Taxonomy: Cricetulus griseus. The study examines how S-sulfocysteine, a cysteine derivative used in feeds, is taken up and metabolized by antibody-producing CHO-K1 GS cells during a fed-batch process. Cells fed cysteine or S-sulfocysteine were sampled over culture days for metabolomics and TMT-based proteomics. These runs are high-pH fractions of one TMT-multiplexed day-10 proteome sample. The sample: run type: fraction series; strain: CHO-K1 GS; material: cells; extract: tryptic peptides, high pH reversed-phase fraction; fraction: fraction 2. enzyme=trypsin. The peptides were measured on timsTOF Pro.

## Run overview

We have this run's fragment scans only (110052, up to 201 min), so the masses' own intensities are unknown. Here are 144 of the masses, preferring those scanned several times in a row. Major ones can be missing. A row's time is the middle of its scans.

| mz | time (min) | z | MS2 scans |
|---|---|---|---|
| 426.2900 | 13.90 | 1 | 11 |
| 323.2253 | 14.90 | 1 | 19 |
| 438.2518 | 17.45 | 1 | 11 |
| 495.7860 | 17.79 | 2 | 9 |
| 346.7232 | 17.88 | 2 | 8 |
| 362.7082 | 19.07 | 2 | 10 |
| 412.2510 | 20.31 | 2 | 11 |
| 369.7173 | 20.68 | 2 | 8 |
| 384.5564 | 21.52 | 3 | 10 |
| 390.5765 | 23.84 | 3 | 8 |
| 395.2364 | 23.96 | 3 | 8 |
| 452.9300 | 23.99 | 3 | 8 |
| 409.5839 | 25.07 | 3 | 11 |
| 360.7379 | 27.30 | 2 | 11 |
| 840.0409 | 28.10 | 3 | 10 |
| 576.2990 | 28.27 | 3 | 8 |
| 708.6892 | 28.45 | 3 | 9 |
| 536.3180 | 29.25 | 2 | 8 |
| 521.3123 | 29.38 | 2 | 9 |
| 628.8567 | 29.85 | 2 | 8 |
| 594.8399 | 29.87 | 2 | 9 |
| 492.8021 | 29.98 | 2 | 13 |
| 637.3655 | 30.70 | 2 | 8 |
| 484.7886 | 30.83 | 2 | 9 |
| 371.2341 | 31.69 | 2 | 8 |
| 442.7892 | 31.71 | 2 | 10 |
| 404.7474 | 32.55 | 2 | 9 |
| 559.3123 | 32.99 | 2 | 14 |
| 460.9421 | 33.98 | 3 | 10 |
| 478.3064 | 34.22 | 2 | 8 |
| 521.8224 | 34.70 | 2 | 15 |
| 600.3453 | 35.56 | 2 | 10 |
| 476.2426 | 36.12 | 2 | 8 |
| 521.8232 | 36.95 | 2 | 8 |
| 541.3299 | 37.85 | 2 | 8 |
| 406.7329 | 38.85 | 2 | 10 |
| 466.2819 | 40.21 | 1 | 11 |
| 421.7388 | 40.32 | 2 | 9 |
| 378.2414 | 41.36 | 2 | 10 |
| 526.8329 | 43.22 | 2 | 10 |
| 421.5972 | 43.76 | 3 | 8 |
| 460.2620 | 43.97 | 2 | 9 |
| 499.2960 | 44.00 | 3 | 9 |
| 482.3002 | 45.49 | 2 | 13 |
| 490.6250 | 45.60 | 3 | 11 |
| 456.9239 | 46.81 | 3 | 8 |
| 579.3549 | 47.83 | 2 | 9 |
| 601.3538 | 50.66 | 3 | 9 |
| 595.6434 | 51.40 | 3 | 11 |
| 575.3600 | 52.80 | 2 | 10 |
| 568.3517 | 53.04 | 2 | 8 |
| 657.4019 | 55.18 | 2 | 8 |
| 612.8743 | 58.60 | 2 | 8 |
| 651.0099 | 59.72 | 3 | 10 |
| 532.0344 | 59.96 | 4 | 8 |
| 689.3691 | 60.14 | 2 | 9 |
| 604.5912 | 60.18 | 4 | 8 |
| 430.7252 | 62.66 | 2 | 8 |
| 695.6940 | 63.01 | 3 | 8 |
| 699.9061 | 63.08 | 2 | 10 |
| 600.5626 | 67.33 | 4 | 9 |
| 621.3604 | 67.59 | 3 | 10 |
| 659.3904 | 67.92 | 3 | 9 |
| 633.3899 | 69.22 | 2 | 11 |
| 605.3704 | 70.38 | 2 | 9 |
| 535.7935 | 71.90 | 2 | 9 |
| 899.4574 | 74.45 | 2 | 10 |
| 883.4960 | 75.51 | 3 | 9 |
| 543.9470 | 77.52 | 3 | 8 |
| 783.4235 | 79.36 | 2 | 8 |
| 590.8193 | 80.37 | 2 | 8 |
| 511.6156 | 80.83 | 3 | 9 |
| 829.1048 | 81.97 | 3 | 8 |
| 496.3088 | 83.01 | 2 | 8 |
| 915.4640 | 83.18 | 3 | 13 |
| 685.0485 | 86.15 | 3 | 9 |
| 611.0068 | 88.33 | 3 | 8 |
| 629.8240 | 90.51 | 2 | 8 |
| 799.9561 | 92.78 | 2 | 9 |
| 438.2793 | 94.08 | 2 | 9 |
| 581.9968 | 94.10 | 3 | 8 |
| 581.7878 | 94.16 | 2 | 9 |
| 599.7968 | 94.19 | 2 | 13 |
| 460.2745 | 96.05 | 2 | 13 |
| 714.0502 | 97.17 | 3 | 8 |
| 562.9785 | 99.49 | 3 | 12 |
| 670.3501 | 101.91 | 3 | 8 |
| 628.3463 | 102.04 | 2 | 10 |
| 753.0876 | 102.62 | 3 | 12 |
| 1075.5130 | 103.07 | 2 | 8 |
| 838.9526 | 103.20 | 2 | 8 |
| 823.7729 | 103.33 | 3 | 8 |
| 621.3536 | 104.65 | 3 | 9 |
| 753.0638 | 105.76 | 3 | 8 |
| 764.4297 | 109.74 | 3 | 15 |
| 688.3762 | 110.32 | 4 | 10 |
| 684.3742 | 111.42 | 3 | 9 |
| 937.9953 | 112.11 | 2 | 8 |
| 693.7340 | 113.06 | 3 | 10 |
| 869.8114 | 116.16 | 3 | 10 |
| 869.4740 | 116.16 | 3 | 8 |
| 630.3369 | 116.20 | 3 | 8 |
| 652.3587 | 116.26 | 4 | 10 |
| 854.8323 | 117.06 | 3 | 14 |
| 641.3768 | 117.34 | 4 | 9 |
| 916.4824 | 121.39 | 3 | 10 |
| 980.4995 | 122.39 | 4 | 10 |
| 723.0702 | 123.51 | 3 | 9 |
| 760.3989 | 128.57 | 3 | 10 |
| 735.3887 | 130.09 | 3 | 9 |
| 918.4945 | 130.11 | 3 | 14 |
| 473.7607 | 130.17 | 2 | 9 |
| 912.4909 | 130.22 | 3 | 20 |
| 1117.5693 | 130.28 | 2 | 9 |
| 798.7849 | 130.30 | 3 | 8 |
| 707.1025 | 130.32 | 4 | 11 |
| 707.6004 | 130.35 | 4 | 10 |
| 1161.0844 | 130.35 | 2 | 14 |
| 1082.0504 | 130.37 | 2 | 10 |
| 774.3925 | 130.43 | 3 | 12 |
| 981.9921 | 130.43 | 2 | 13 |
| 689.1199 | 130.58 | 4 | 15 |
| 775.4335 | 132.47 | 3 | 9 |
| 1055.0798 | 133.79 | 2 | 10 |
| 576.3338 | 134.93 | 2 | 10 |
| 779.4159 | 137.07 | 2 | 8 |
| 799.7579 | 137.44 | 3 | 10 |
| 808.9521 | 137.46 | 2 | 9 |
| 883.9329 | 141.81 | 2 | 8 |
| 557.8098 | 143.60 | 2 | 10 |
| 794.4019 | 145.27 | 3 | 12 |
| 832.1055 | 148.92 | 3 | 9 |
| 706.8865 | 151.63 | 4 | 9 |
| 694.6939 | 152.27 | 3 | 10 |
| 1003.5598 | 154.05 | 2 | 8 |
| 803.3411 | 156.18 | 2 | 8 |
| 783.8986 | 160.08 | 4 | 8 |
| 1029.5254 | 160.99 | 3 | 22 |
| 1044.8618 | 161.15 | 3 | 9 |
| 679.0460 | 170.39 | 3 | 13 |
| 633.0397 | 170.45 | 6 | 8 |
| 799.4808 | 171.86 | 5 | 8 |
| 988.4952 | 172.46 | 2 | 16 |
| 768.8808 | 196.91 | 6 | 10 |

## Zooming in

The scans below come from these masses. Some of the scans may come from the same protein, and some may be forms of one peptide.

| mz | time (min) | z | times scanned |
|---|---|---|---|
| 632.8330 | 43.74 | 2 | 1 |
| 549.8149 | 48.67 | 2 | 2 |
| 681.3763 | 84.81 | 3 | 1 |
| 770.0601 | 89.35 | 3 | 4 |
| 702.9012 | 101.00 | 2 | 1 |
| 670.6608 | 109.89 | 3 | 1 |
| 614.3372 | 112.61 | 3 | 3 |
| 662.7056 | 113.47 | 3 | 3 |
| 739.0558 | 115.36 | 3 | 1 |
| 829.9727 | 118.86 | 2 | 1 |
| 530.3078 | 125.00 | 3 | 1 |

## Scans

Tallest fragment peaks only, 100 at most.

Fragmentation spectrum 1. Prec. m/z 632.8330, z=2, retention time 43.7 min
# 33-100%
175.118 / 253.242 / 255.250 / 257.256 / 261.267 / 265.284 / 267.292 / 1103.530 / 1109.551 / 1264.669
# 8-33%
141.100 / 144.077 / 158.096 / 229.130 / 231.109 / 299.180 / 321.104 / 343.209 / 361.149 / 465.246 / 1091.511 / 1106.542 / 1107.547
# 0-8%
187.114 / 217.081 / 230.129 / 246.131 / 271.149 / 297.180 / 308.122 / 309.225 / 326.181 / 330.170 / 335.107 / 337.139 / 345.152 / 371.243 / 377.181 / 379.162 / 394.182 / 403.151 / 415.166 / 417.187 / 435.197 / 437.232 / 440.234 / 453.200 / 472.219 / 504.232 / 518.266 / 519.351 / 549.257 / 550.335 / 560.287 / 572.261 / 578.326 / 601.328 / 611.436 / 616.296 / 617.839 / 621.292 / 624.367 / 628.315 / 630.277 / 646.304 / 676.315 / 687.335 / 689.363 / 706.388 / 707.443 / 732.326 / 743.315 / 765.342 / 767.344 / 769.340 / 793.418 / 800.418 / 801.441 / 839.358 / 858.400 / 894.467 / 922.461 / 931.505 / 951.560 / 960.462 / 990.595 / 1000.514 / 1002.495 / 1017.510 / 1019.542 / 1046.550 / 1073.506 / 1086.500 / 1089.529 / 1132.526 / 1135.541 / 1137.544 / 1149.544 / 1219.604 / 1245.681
Suggested sequence: [TMTpro]-C[Carbamidomethyl]LQSEPAR
Certainty: high
Source protein: Nuclear receptor-binding protein (Nrbp1, A0A8C2LAY6)
Peaks accounted for: y1 at 175.118 | y2-NH3 at 229.130 | y3-NH3 at 326.181 | y3 at 343.209 | b1 at 465.246 | a2 at 550.335 | b2 at 578.326 | y6 at 687.335 | b3-NH3 at 689.363 | b3 at 706.388 | b4 at 793.418 | y7 at 800.418 | a5 at 894.467 | b5 at 922.461 | b6-NH3 at 1002.495 | b7-NH3 at 1073.506 | parent at 1264.669

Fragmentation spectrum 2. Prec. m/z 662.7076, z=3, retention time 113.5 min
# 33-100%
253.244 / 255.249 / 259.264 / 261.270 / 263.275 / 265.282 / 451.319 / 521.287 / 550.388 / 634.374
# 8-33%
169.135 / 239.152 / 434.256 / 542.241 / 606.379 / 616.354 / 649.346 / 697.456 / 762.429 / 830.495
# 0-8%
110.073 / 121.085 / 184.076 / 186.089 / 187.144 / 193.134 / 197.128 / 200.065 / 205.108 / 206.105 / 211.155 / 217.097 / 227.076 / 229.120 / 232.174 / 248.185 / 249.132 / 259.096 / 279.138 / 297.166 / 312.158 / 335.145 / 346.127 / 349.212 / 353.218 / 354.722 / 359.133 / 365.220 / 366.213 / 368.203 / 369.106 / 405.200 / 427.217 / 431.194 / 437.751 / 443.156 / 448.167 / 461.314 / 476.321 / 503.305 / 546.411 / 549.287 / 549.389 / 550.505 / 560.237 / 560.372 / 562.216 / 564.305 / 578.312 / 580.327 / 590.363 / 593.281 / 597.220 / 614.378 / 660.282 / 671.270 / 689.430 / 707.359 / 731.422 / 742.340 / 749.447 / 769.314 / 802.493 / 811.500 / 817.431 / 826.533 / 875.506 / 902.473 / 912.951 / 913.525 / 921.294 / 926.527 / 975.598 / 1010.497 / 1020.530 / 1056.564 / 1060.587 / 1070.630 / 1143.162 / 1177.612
Suggested sequence: [TMTpro]-ESLPVTEDNFVK[TMTpro]
Certainty: very high
Source protein: Crystallin zeta like 1 (Cryzl1, A0A8C2QC54)
Peaks accounted for: internal TED at 346.127 | internal PVTE at 427.217 | b1 at 434.256 | y1 at 451.319 | b2 at 521.287 | y2 at 550.388 | a3 at 606.379 | b3 at 634.374 | y3 at 697.456 | b4 at 731.422 | y4 at 811.500 | b5 at 830.495 | b6-H2O at 913.525 | y5 at 926.527 | b7 at 1060.587

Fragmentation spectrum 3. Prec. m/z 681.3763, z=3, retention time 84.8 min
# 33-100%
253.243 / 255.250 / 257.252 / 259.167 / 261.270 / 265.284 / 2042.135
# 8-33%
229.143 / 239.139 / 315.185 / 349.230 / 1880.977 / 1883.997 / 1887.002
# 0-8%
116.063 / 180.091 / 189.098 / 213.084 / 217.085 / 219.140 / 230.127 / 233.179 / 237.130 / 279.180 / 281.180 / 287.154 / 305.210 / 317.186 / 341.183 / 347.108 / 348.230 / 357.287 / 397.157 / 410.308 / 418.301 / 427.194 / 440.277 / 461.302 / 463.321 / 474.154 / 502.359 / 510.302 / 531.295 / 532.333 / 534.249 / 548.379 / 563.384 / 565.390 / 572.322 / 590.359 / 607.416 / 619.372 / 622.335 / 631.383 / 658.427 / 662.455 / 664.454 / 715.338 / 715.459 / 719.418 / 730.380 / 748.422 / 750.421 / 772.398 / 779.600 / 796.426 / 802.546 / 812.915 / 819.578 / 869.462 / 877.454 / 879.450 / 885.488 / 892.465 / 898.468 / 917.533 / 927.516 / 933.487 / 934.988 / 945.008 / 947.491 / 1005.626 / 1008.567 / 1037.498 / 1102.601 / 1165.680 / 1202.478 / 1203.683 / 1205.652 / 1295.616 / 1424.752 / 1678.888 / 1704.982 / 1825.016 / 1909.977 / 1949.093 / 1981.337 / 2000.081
Suggested sequence: [TMTpro]-LNSEEC[Carbamidomethyl]ADVLK[TMTpro]R
Certainty: high
Source protein: WD repeat-containing protein 11 (Wdr11, A0A9J7FLU1)
Peaks accounted for: b1 at 418.301 | b2 at 532.333 | y2 at 607.416 | b3 at 619.372 | b4 at 748.422 | y4-NH3 at 802.546 | y11++ at 812.915 | y4 at 819.578 | b5 at 877.454 | y6 at 1005.626 | b6 at 1037.498 | y7 at 1165.680

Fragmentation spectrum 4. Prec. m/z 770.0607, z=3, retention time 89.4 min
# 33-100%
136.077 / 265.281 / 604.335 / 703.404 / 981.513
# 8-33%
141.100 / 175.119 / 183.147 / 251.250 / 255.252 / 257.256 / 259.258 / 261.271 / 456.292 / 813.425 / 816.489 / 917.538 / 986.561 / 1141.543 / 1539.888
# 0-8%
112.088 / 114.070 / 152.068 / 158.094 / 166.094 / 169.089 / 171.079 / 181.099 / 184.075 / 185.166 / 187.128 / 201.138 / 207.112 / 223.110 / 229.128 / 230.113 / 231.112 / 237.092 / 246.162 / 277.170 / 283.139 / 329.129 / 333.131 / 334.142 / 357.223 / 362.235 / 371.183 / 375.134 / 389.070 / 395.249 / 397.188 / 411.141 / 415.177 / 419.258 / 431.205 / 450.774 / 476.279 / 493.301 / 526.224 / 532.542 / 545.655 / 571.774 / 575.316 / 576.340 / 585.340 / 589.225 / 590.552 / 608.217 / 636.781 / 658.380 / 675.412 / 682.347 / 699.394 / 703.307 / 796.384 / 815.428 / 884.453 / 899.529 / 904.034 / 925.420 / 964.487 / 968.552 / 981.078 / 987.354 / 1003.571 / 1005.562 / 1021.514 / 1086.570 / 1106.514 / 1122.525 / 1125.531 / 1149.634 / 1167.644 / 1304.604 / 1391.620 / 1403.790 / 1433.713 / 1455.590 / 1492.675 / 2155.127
Suggested sequence: [TMTpro]-GGGQVITSYC[Carbamidomethyl]PANNEPIAR
Certainty: very high
Source protein: Alpha-aminoadipic semialdehyde dehydrogenase (Aldh7a1, A0A8C2QGC7)
Peaks accounted for: imm R-NH3 at 112.088 | imm Y at 136.077 | y1-NH3 at 158.094 | y1 at 175.119 | y2-NH3 at 229.128 | internal PAN at 283.139 | internal C[Carbamidomethyl]PA at 329.129 | b1 at 362.235 | b2 at 419.258 | y4 at 456.292 | b3 at 476.279 | internal PANNE at 526.224 | a4 at 576.340 | y5 at 585.340 | b4 at 604.335 | a5 at 675.412 | y6-NH3 at 682.347 | b5 at 703.404 | y7-NH3 at 796.384 | y7 at 813.425 | b6 at 816.489 | y8 at 884.453 | b7-H2O at 899.529 | b7 at 917.538 | y9-NH3 at 964.487 | y9 at 981.513 | b8-H2O at 986.561 | y10 at 1141.543 | b9-H2O at 1149.634 | b9 at 1167.644 | y11 at 1304.604 | y12 at 1391.620 | y13 at 1492.675

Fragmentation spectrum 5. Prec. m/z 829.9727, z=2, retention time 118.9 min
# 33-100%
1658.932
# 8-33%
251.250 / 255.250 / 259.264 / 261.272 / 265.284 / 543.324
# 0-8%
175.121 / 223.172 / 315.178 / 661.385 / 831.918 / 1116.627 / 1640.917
Suggested sequence: [TMTpro]-NELQLVDLPTGR
Certainty: high
Source protein: WD repeat-containing protein 11 (Wdr11, A0A9J7FLU1)
Peaks accounted for: y1 at 175.121 | y3-H2O at 315.178 | y5 at 543.324 | b3 at 661.385 | b7 at 1116.627 | parent at 1658.932

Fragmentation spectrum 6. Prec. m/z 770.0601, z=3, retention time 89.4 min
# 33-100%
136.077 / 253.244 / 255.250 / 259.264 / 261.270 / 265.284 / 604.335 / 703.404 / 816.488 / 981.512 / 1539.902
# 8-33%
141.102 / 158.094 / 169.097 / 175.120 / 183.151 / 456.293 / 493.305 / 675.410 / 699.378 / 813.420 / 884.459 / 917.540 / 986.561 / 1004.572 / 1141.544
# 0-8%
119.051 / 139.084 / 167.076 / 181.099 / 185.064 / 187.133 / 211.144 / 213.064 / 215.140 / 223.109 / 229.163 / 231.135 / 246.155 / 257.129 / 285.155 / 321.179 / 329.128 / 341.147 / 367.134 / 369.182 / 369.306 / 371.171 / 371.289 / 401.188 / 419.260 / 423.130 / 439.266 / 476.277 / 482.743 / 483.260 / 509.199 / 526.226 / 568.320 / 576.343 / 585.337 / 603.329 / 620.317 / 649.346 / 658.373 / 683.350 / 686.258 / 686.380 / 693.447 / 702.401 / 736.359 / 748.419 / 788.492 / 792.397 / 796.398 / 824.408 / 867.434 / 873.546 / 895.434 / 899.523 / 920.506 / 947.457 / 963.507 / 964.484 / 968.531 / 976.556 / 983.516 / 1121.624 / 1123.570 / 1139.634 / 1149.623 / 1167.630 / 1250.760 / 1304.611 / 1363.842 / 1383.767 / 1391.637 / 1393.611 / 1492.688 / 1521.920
Same precursor as scan 4 and at about the same time. Recurring here: that scan's y5, y7, y8, y9, y10, y11, y12 and y13.
Suggested sequence: [TMTpro]-GGGQVITSYC[Carbamidomethyl]PANNEPIAR
Certainty: very high
Source protein: Alpha-aminoadipic semialdehyde dehydrogenase (Aldh7a1, A0A8C2QGC7)
Peaks accounted for: imm Y at 136.077 | internal PA-CO at 141.102 | y1-NH3 at 158.094 | internal PA at 169.097 | y1 at 175.120 | internal PI-CO at 183.151 | internal PI at 211.144 | internal IT at 215.140 | y2 at 246.155 | internal GQV at 285.155 | internal C[Carbamidomethyl]PA at 329.128 | internal NEP at 341.147 | b2 at 419.260 | y4-NH3 at 439.266 | y4 at 456.293 | b3 at 476.277 | y9-NH3++ at 482.743 | internal PANNE at 526.226 | a4 at 576.343 | y5 at 585.337 | b4 at 604.335 | a5 at 675.410 | b5-NH3 at 686.380 | y6 at 699.378 | b5 at 703.404 | a6 at 788.492 | y7-NH3 at 796.398 | y7 at 813.420 | b6 at 816.488 | y8-NH3 at 867.434 | y8 at 884.459 | b7-H2O at 899.523 | b7 at 917.540 | y9-H2O at 963.507 | y9-NH3 at 964.484 | y9 at 981.512 | b8-H2O at 986.561 | b8 at 1004.572 | a9 at 1139.634 | y10 at 1141.544 | b9-H2O at 1149.623 | b9 at 1167.630 | y11 at 1304.611 | y12 at 1391.637 | y13 at 1492.688

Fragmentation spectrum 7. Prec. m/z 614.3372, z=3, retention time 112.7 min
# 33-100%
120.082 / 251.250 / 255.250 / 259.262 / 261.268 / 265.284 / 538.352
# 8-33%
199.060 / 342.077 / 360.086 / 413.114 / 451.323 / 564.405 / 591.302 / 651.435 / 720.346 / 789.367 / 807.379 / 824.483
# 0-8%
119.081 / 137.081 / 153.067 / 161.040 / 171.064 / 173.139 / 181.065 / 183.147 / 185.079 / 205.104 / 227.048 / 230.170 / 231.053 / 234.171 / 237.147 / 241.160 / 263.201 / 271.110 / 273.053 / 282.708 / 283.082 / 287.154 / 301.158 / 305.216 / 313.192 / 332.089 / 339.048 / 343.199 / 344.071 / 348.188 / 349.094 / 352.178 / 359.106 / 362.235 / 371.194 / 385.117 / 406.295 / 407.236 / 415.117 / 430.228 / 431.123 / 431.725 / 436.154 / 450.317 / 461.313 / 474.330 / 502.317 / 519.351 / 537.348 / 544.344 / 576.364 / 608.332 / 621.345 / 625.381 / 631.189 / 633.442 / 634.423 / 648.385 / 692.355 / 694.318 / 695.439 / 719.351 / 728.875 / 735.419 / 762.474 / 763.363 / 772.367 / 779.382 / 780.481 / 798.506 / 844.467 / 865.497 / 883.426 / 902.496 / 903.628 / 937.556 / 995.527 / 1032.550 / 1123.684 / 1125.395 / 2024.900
Suggested sequence: [TMTpro]-GNDESPIEMIK[TMTpro]
Certainty: high
Source protein: WD repeat-containing protein 11 (Wdr11, A0A9J7FLU1)
Peaks accounted for: y2++ at 282.708 | tag ion at 305.216 | b1 at 362.235 | y1 at 451.323 | y2 at 564.405 | b3 at 591.302 | parent-H2O+++ at 608.332 | a4 at 692.355 | y3 at 695.439 | b4 at 720.346 | a5 at 779.382 | b5-H2O at 789.367 | b5 at 807.379 | y4 at 824.483 | y5 at 937.556

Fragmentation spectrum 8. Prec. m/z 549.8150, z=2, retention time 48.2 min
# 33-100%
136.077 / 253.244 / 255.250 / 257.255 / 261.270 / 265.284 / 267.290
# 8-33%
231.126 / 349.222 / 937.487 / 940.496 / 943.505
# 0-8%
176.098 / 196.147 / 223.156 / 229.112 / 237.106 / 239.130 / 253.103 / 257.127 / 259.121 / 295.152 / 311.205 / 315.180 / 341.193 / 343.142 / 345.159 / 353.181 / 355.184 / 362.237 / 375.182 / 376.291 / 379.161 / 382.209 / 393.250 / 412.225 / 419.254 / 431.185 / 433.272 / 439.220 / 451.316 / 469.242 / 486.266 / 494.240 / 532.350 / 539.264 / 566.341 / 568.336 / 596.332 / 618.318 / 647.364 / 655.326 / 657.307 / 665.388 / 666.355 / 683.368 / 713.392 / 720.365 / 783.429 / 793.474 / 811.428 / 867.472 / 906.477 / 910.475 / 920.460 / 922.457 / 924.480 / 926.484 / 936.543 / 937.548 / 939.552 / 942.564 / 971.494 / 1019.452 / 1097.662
Suggested sequence: [TMTpro]-GAYSQIR
Certainty: high
Source protein: Alpha-aminoadipic semialdehyde dehydrogenase (Aldh7a1, A0A8C2QGC7)
Peaks accounted for: imm Y at 136.077 | b1 at 362.237 | b2 at 433.272 | y4-NH3 at 486.266 | a3 at 568.336 | b3 at 596.332 | y5 at 666.355 | b4 at 683.368 | y6-NH3 at 720.365 | a5 at 783.429 | b5 at 811.428

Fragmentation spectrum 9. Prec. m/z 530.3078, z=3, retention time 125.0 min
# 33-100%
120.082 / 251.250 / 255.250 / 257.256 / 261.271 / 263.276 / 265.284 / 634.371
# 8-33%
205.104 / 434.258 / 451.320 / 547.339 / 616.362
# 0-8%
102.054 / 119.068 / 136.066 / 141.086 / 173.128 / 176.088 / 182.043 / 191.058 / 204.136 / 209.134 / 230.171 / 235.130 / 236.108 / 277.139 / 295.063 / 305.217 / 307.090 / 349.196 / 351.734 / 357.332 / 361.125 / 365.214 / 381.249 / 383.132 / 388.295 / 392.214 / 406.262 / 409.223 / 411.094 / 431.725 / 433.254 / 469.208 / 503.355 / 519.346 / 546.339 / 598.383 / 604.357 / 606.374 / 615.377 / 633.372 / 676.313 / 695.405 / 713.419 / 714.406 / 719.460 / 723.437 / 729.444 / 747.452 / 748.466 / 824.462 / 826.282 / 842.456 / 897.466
Suggested sequence: [TMTpro]-ELSLEDFK[TMTpro]
Certainty: very high
Source protein: Thioredoxin-dependent peroxide reductase, mitochondrial (Prdx3, G3H7R4)
Peaks accounted for: imm E at 102.054 | imm F at 120.082 | a1 at 406.262 | b1 at 434.258 | y1 at 451.320 | a2 at 519.346 | b2 at 547.339 | y2 at 598.383 | a3 at 606.374 | b3-H2O at 616.362 | b3 at 634.371 | y3-H2O at 695.405 | y3 at 713.419 | a4 at 719.460 | b4-H2O at 729.444 | b4 at 747.452 | y4-H2O at 824.462 | y4 at 842.456

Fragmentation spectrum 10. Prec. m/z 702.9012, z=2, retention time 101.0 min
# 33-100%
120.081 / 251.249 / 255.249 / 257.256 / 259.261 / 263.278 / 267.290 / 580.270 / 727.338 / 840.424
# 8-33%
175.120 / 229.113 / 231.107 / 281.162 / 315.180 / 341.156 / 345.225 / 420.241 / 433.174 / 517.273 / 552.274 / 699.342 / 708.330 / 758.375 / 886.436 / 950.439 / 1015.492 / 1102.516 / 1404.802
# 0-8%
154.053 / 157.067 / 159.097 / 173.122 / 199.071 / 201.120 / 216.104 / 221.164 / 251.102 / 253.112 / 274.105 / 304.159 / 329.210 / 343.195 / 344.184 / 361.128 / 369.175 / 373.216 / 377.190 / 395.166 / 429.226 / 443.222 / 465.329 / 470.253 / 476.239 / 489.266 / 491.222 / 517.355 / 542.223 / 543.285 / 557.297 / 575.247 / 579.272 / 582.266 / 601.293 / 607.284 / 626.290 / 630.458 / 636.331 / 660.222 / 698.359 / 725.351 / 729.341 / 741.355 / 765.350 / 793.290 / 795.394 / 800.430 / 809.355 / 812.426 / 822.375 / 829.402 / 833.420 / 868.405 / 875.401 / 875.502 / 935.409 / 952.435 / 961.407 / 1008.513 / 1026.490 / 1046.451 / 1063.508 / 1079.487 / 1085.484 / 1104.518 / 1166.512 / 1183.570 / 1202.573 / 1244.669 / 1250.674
Suggested sequence: unassigned
Several fragments fit a peptide of similar m/z: [TMTpro]-DC[Carbamidomethyl]FIVSEGANTM[Oxidation]DIGR, charge 3, m/z 702.34; its peaks: y1 at 175.120 | y3 at 345.225 | b2 at 580.270 | y5 at 607.284 | y6 at 708.330 | b3 at 727.338 | y7 at 822.375 | b4 at 840.424 | y9 at 950.439 | y11 at 1166.512

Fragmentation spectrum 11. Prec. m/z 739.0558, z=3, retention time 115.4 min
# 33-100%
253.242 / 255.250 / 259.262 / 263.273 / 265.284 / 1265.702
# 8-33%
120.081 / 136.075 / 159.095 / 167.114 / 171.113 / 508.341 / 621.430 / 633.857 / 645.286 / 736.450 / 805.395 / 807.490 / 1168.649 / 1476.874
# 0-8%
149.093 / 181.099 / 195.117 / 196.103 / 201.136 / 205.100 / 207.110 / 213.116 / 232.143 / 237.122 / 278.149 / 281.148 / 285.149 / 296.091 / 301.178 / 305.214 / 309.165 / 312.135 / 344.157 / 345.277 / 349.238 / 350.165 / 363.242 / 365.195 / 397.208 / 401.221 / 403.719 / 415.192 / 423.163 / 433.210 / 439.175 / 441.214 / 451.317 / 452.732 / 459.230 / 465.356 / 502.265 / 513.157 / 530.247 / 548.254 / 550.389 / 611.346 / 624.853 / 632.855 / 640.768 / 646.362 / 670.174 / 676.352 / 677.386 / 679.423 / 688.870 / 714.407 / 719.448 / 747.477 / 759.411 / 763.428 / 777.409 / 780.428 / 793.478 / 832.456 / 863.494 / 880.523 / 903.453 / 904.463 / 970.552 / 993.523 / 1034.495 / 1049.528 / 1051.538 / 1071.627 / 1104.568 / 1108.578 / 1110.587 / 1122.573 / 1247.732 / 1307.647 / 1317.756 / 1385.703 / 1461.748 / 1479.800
Suggested sequence: [TMTpro]-NEQEVFAWNNEVK[TMTpro]
Certainty: high
Source protein: Alpha-aminoadipic semialdehyde dehydrogenase (Aldh7a1, A0A8C2QGC7)
Peaks accounted for: imm F at 120.081 | tag ion at 305.214 | y1 at 451.317 | y2 at 550.389 | b3 at 676.352 | y3 at 679.423 | y4 at 793.478 | b4 at 805.395 | b5 at 904.463 | b6-NH3 at 1034.495 | b6 at 1051.538 | b7-H2O at 1104.568 | b7 at 1122.573

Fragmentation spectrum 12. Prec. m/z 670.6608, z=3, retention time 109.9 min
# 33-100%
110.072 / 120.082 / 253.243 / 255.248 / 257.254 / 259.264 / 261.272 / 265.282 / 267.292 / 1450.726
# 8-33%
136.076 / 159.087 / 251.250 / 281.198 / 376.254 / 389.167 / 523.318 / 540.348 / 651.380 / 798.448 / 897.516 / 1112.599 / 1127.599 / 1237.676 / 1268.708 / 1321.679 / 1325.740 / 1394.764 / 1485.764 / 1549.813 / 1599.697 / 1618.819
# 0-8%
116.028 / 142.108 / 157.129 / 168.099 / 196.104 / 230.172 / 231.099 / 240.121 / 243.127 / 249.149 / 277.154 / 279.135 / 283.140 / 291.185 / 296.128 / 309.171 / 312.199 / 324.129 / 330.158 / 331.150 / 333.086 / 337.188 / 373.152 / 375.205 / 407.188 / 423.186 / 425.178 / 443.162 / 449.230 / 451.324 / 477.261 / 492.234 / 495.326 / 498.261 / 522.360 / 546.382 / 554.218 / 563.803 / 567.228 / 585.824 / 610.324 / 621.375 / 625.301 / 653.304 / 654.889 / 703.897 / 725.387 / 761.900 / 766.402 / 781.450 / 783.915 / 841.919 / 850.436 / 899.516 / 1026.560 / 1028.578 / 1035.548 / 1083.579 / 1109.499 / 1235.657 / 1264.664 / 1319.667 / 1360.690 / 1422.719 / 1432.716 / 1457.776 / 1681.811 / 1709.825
Suggested sequence: [TMTpro]-AFQFVETHGEVC[Carbamidomethyl]PAN
Certainty: very high
Source protein: Thioredoxin-dependent peroxide reductase, mitochondrial (Prdx3, G3H7R4)
Peaks accounted for: imm H at 110.072 | imm F at 120.082 | y3-H2O at 283.140 | internal HGE at 324.129 | internal QFV at 375.205 | b1 at 376.254 | internal ETHG at 425.178 | a2 at 495.326 | b2 at 523.318 | b3 at 651.380 | b11-H2O++ at 766.402 | b4 at 798.448 | b5 at 897.516 | b6 at 1026.560 | b7 at 1127.599 | b8 at 1264.664 | b9 at 1321.679 | b10-H2O at 1432.716 | b10 at 1450.726 | b11 at 1549.813 | b12 at 1709.825

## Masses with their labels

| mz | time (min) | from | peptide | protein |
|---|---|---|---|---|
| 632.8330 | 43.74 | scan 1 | [TMTpro]-C[Carbamidomethyl]LQSEPAR | Nrbp1 |
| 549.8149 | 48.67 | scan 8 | [TMTpro]-GAYSQIR | Aldh7a1 |
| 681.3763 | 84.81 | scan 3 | [TMTpro]-LNSEEC[Carbamidomethyl]ADVLK[TMTpro]R | Wdr11 |
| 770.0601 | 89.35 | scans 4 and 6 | [TMTpro]-GGGQVITSYC[Carbamidomethyl]PANNEPIAR | Aldh7a1 |
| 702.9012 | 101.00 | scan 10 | unknown | - |
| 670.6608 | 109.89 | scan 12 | [TMTpro]-AFQFVETHGEVC[Carbamidomethyl]PAN | Prdx3 |
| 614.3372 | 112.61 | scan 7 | [TMTpro]-GNDESPIEMIK[TMTpro] | Wdr11 |
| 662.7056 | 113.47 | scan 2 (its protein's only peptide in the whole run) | [TMTpro]-ESLPVTEDNFVK[TMTpro] | Cryzl1 (rests on one peptide) |
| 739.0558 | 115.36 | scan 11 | [TMTpro]-NEQEVFAWNNEVK[TMTpro] | Aldh7a1 |
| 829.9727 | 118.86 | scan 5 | [TMTpro]-NELQLVDLPTGR | Wdr11 |
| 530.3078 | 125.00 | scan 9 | [TMTpro]-ELSLEDFK[TMTpro] | Prdx3 |

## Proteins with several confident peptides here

- Scans 3, 5 and 7: 3 peptides of WD repeat-containing protein 11 (Wdr11, A0A9J7FLU1). These scans cover residues 549-560, 569-579 and 1104-1115 of its 1228 residues.
- Scans 4, 6, 8 and 11: 3 peptides of Alpha-aminoadipic semialdehyde dehydrogenase (Aldh7a1, A0A8C2QGC7). These scans cover residues 61-79, 352-358 and 440-452 of its 539 residues.
- Scans 9 and 12: 2 peptides of Thioredoxin-dependent peroxide reductase, mitochondrial (Prdx3, G3H7R4). These scans cover residues 85-92 and 219-233 of its 257 residues.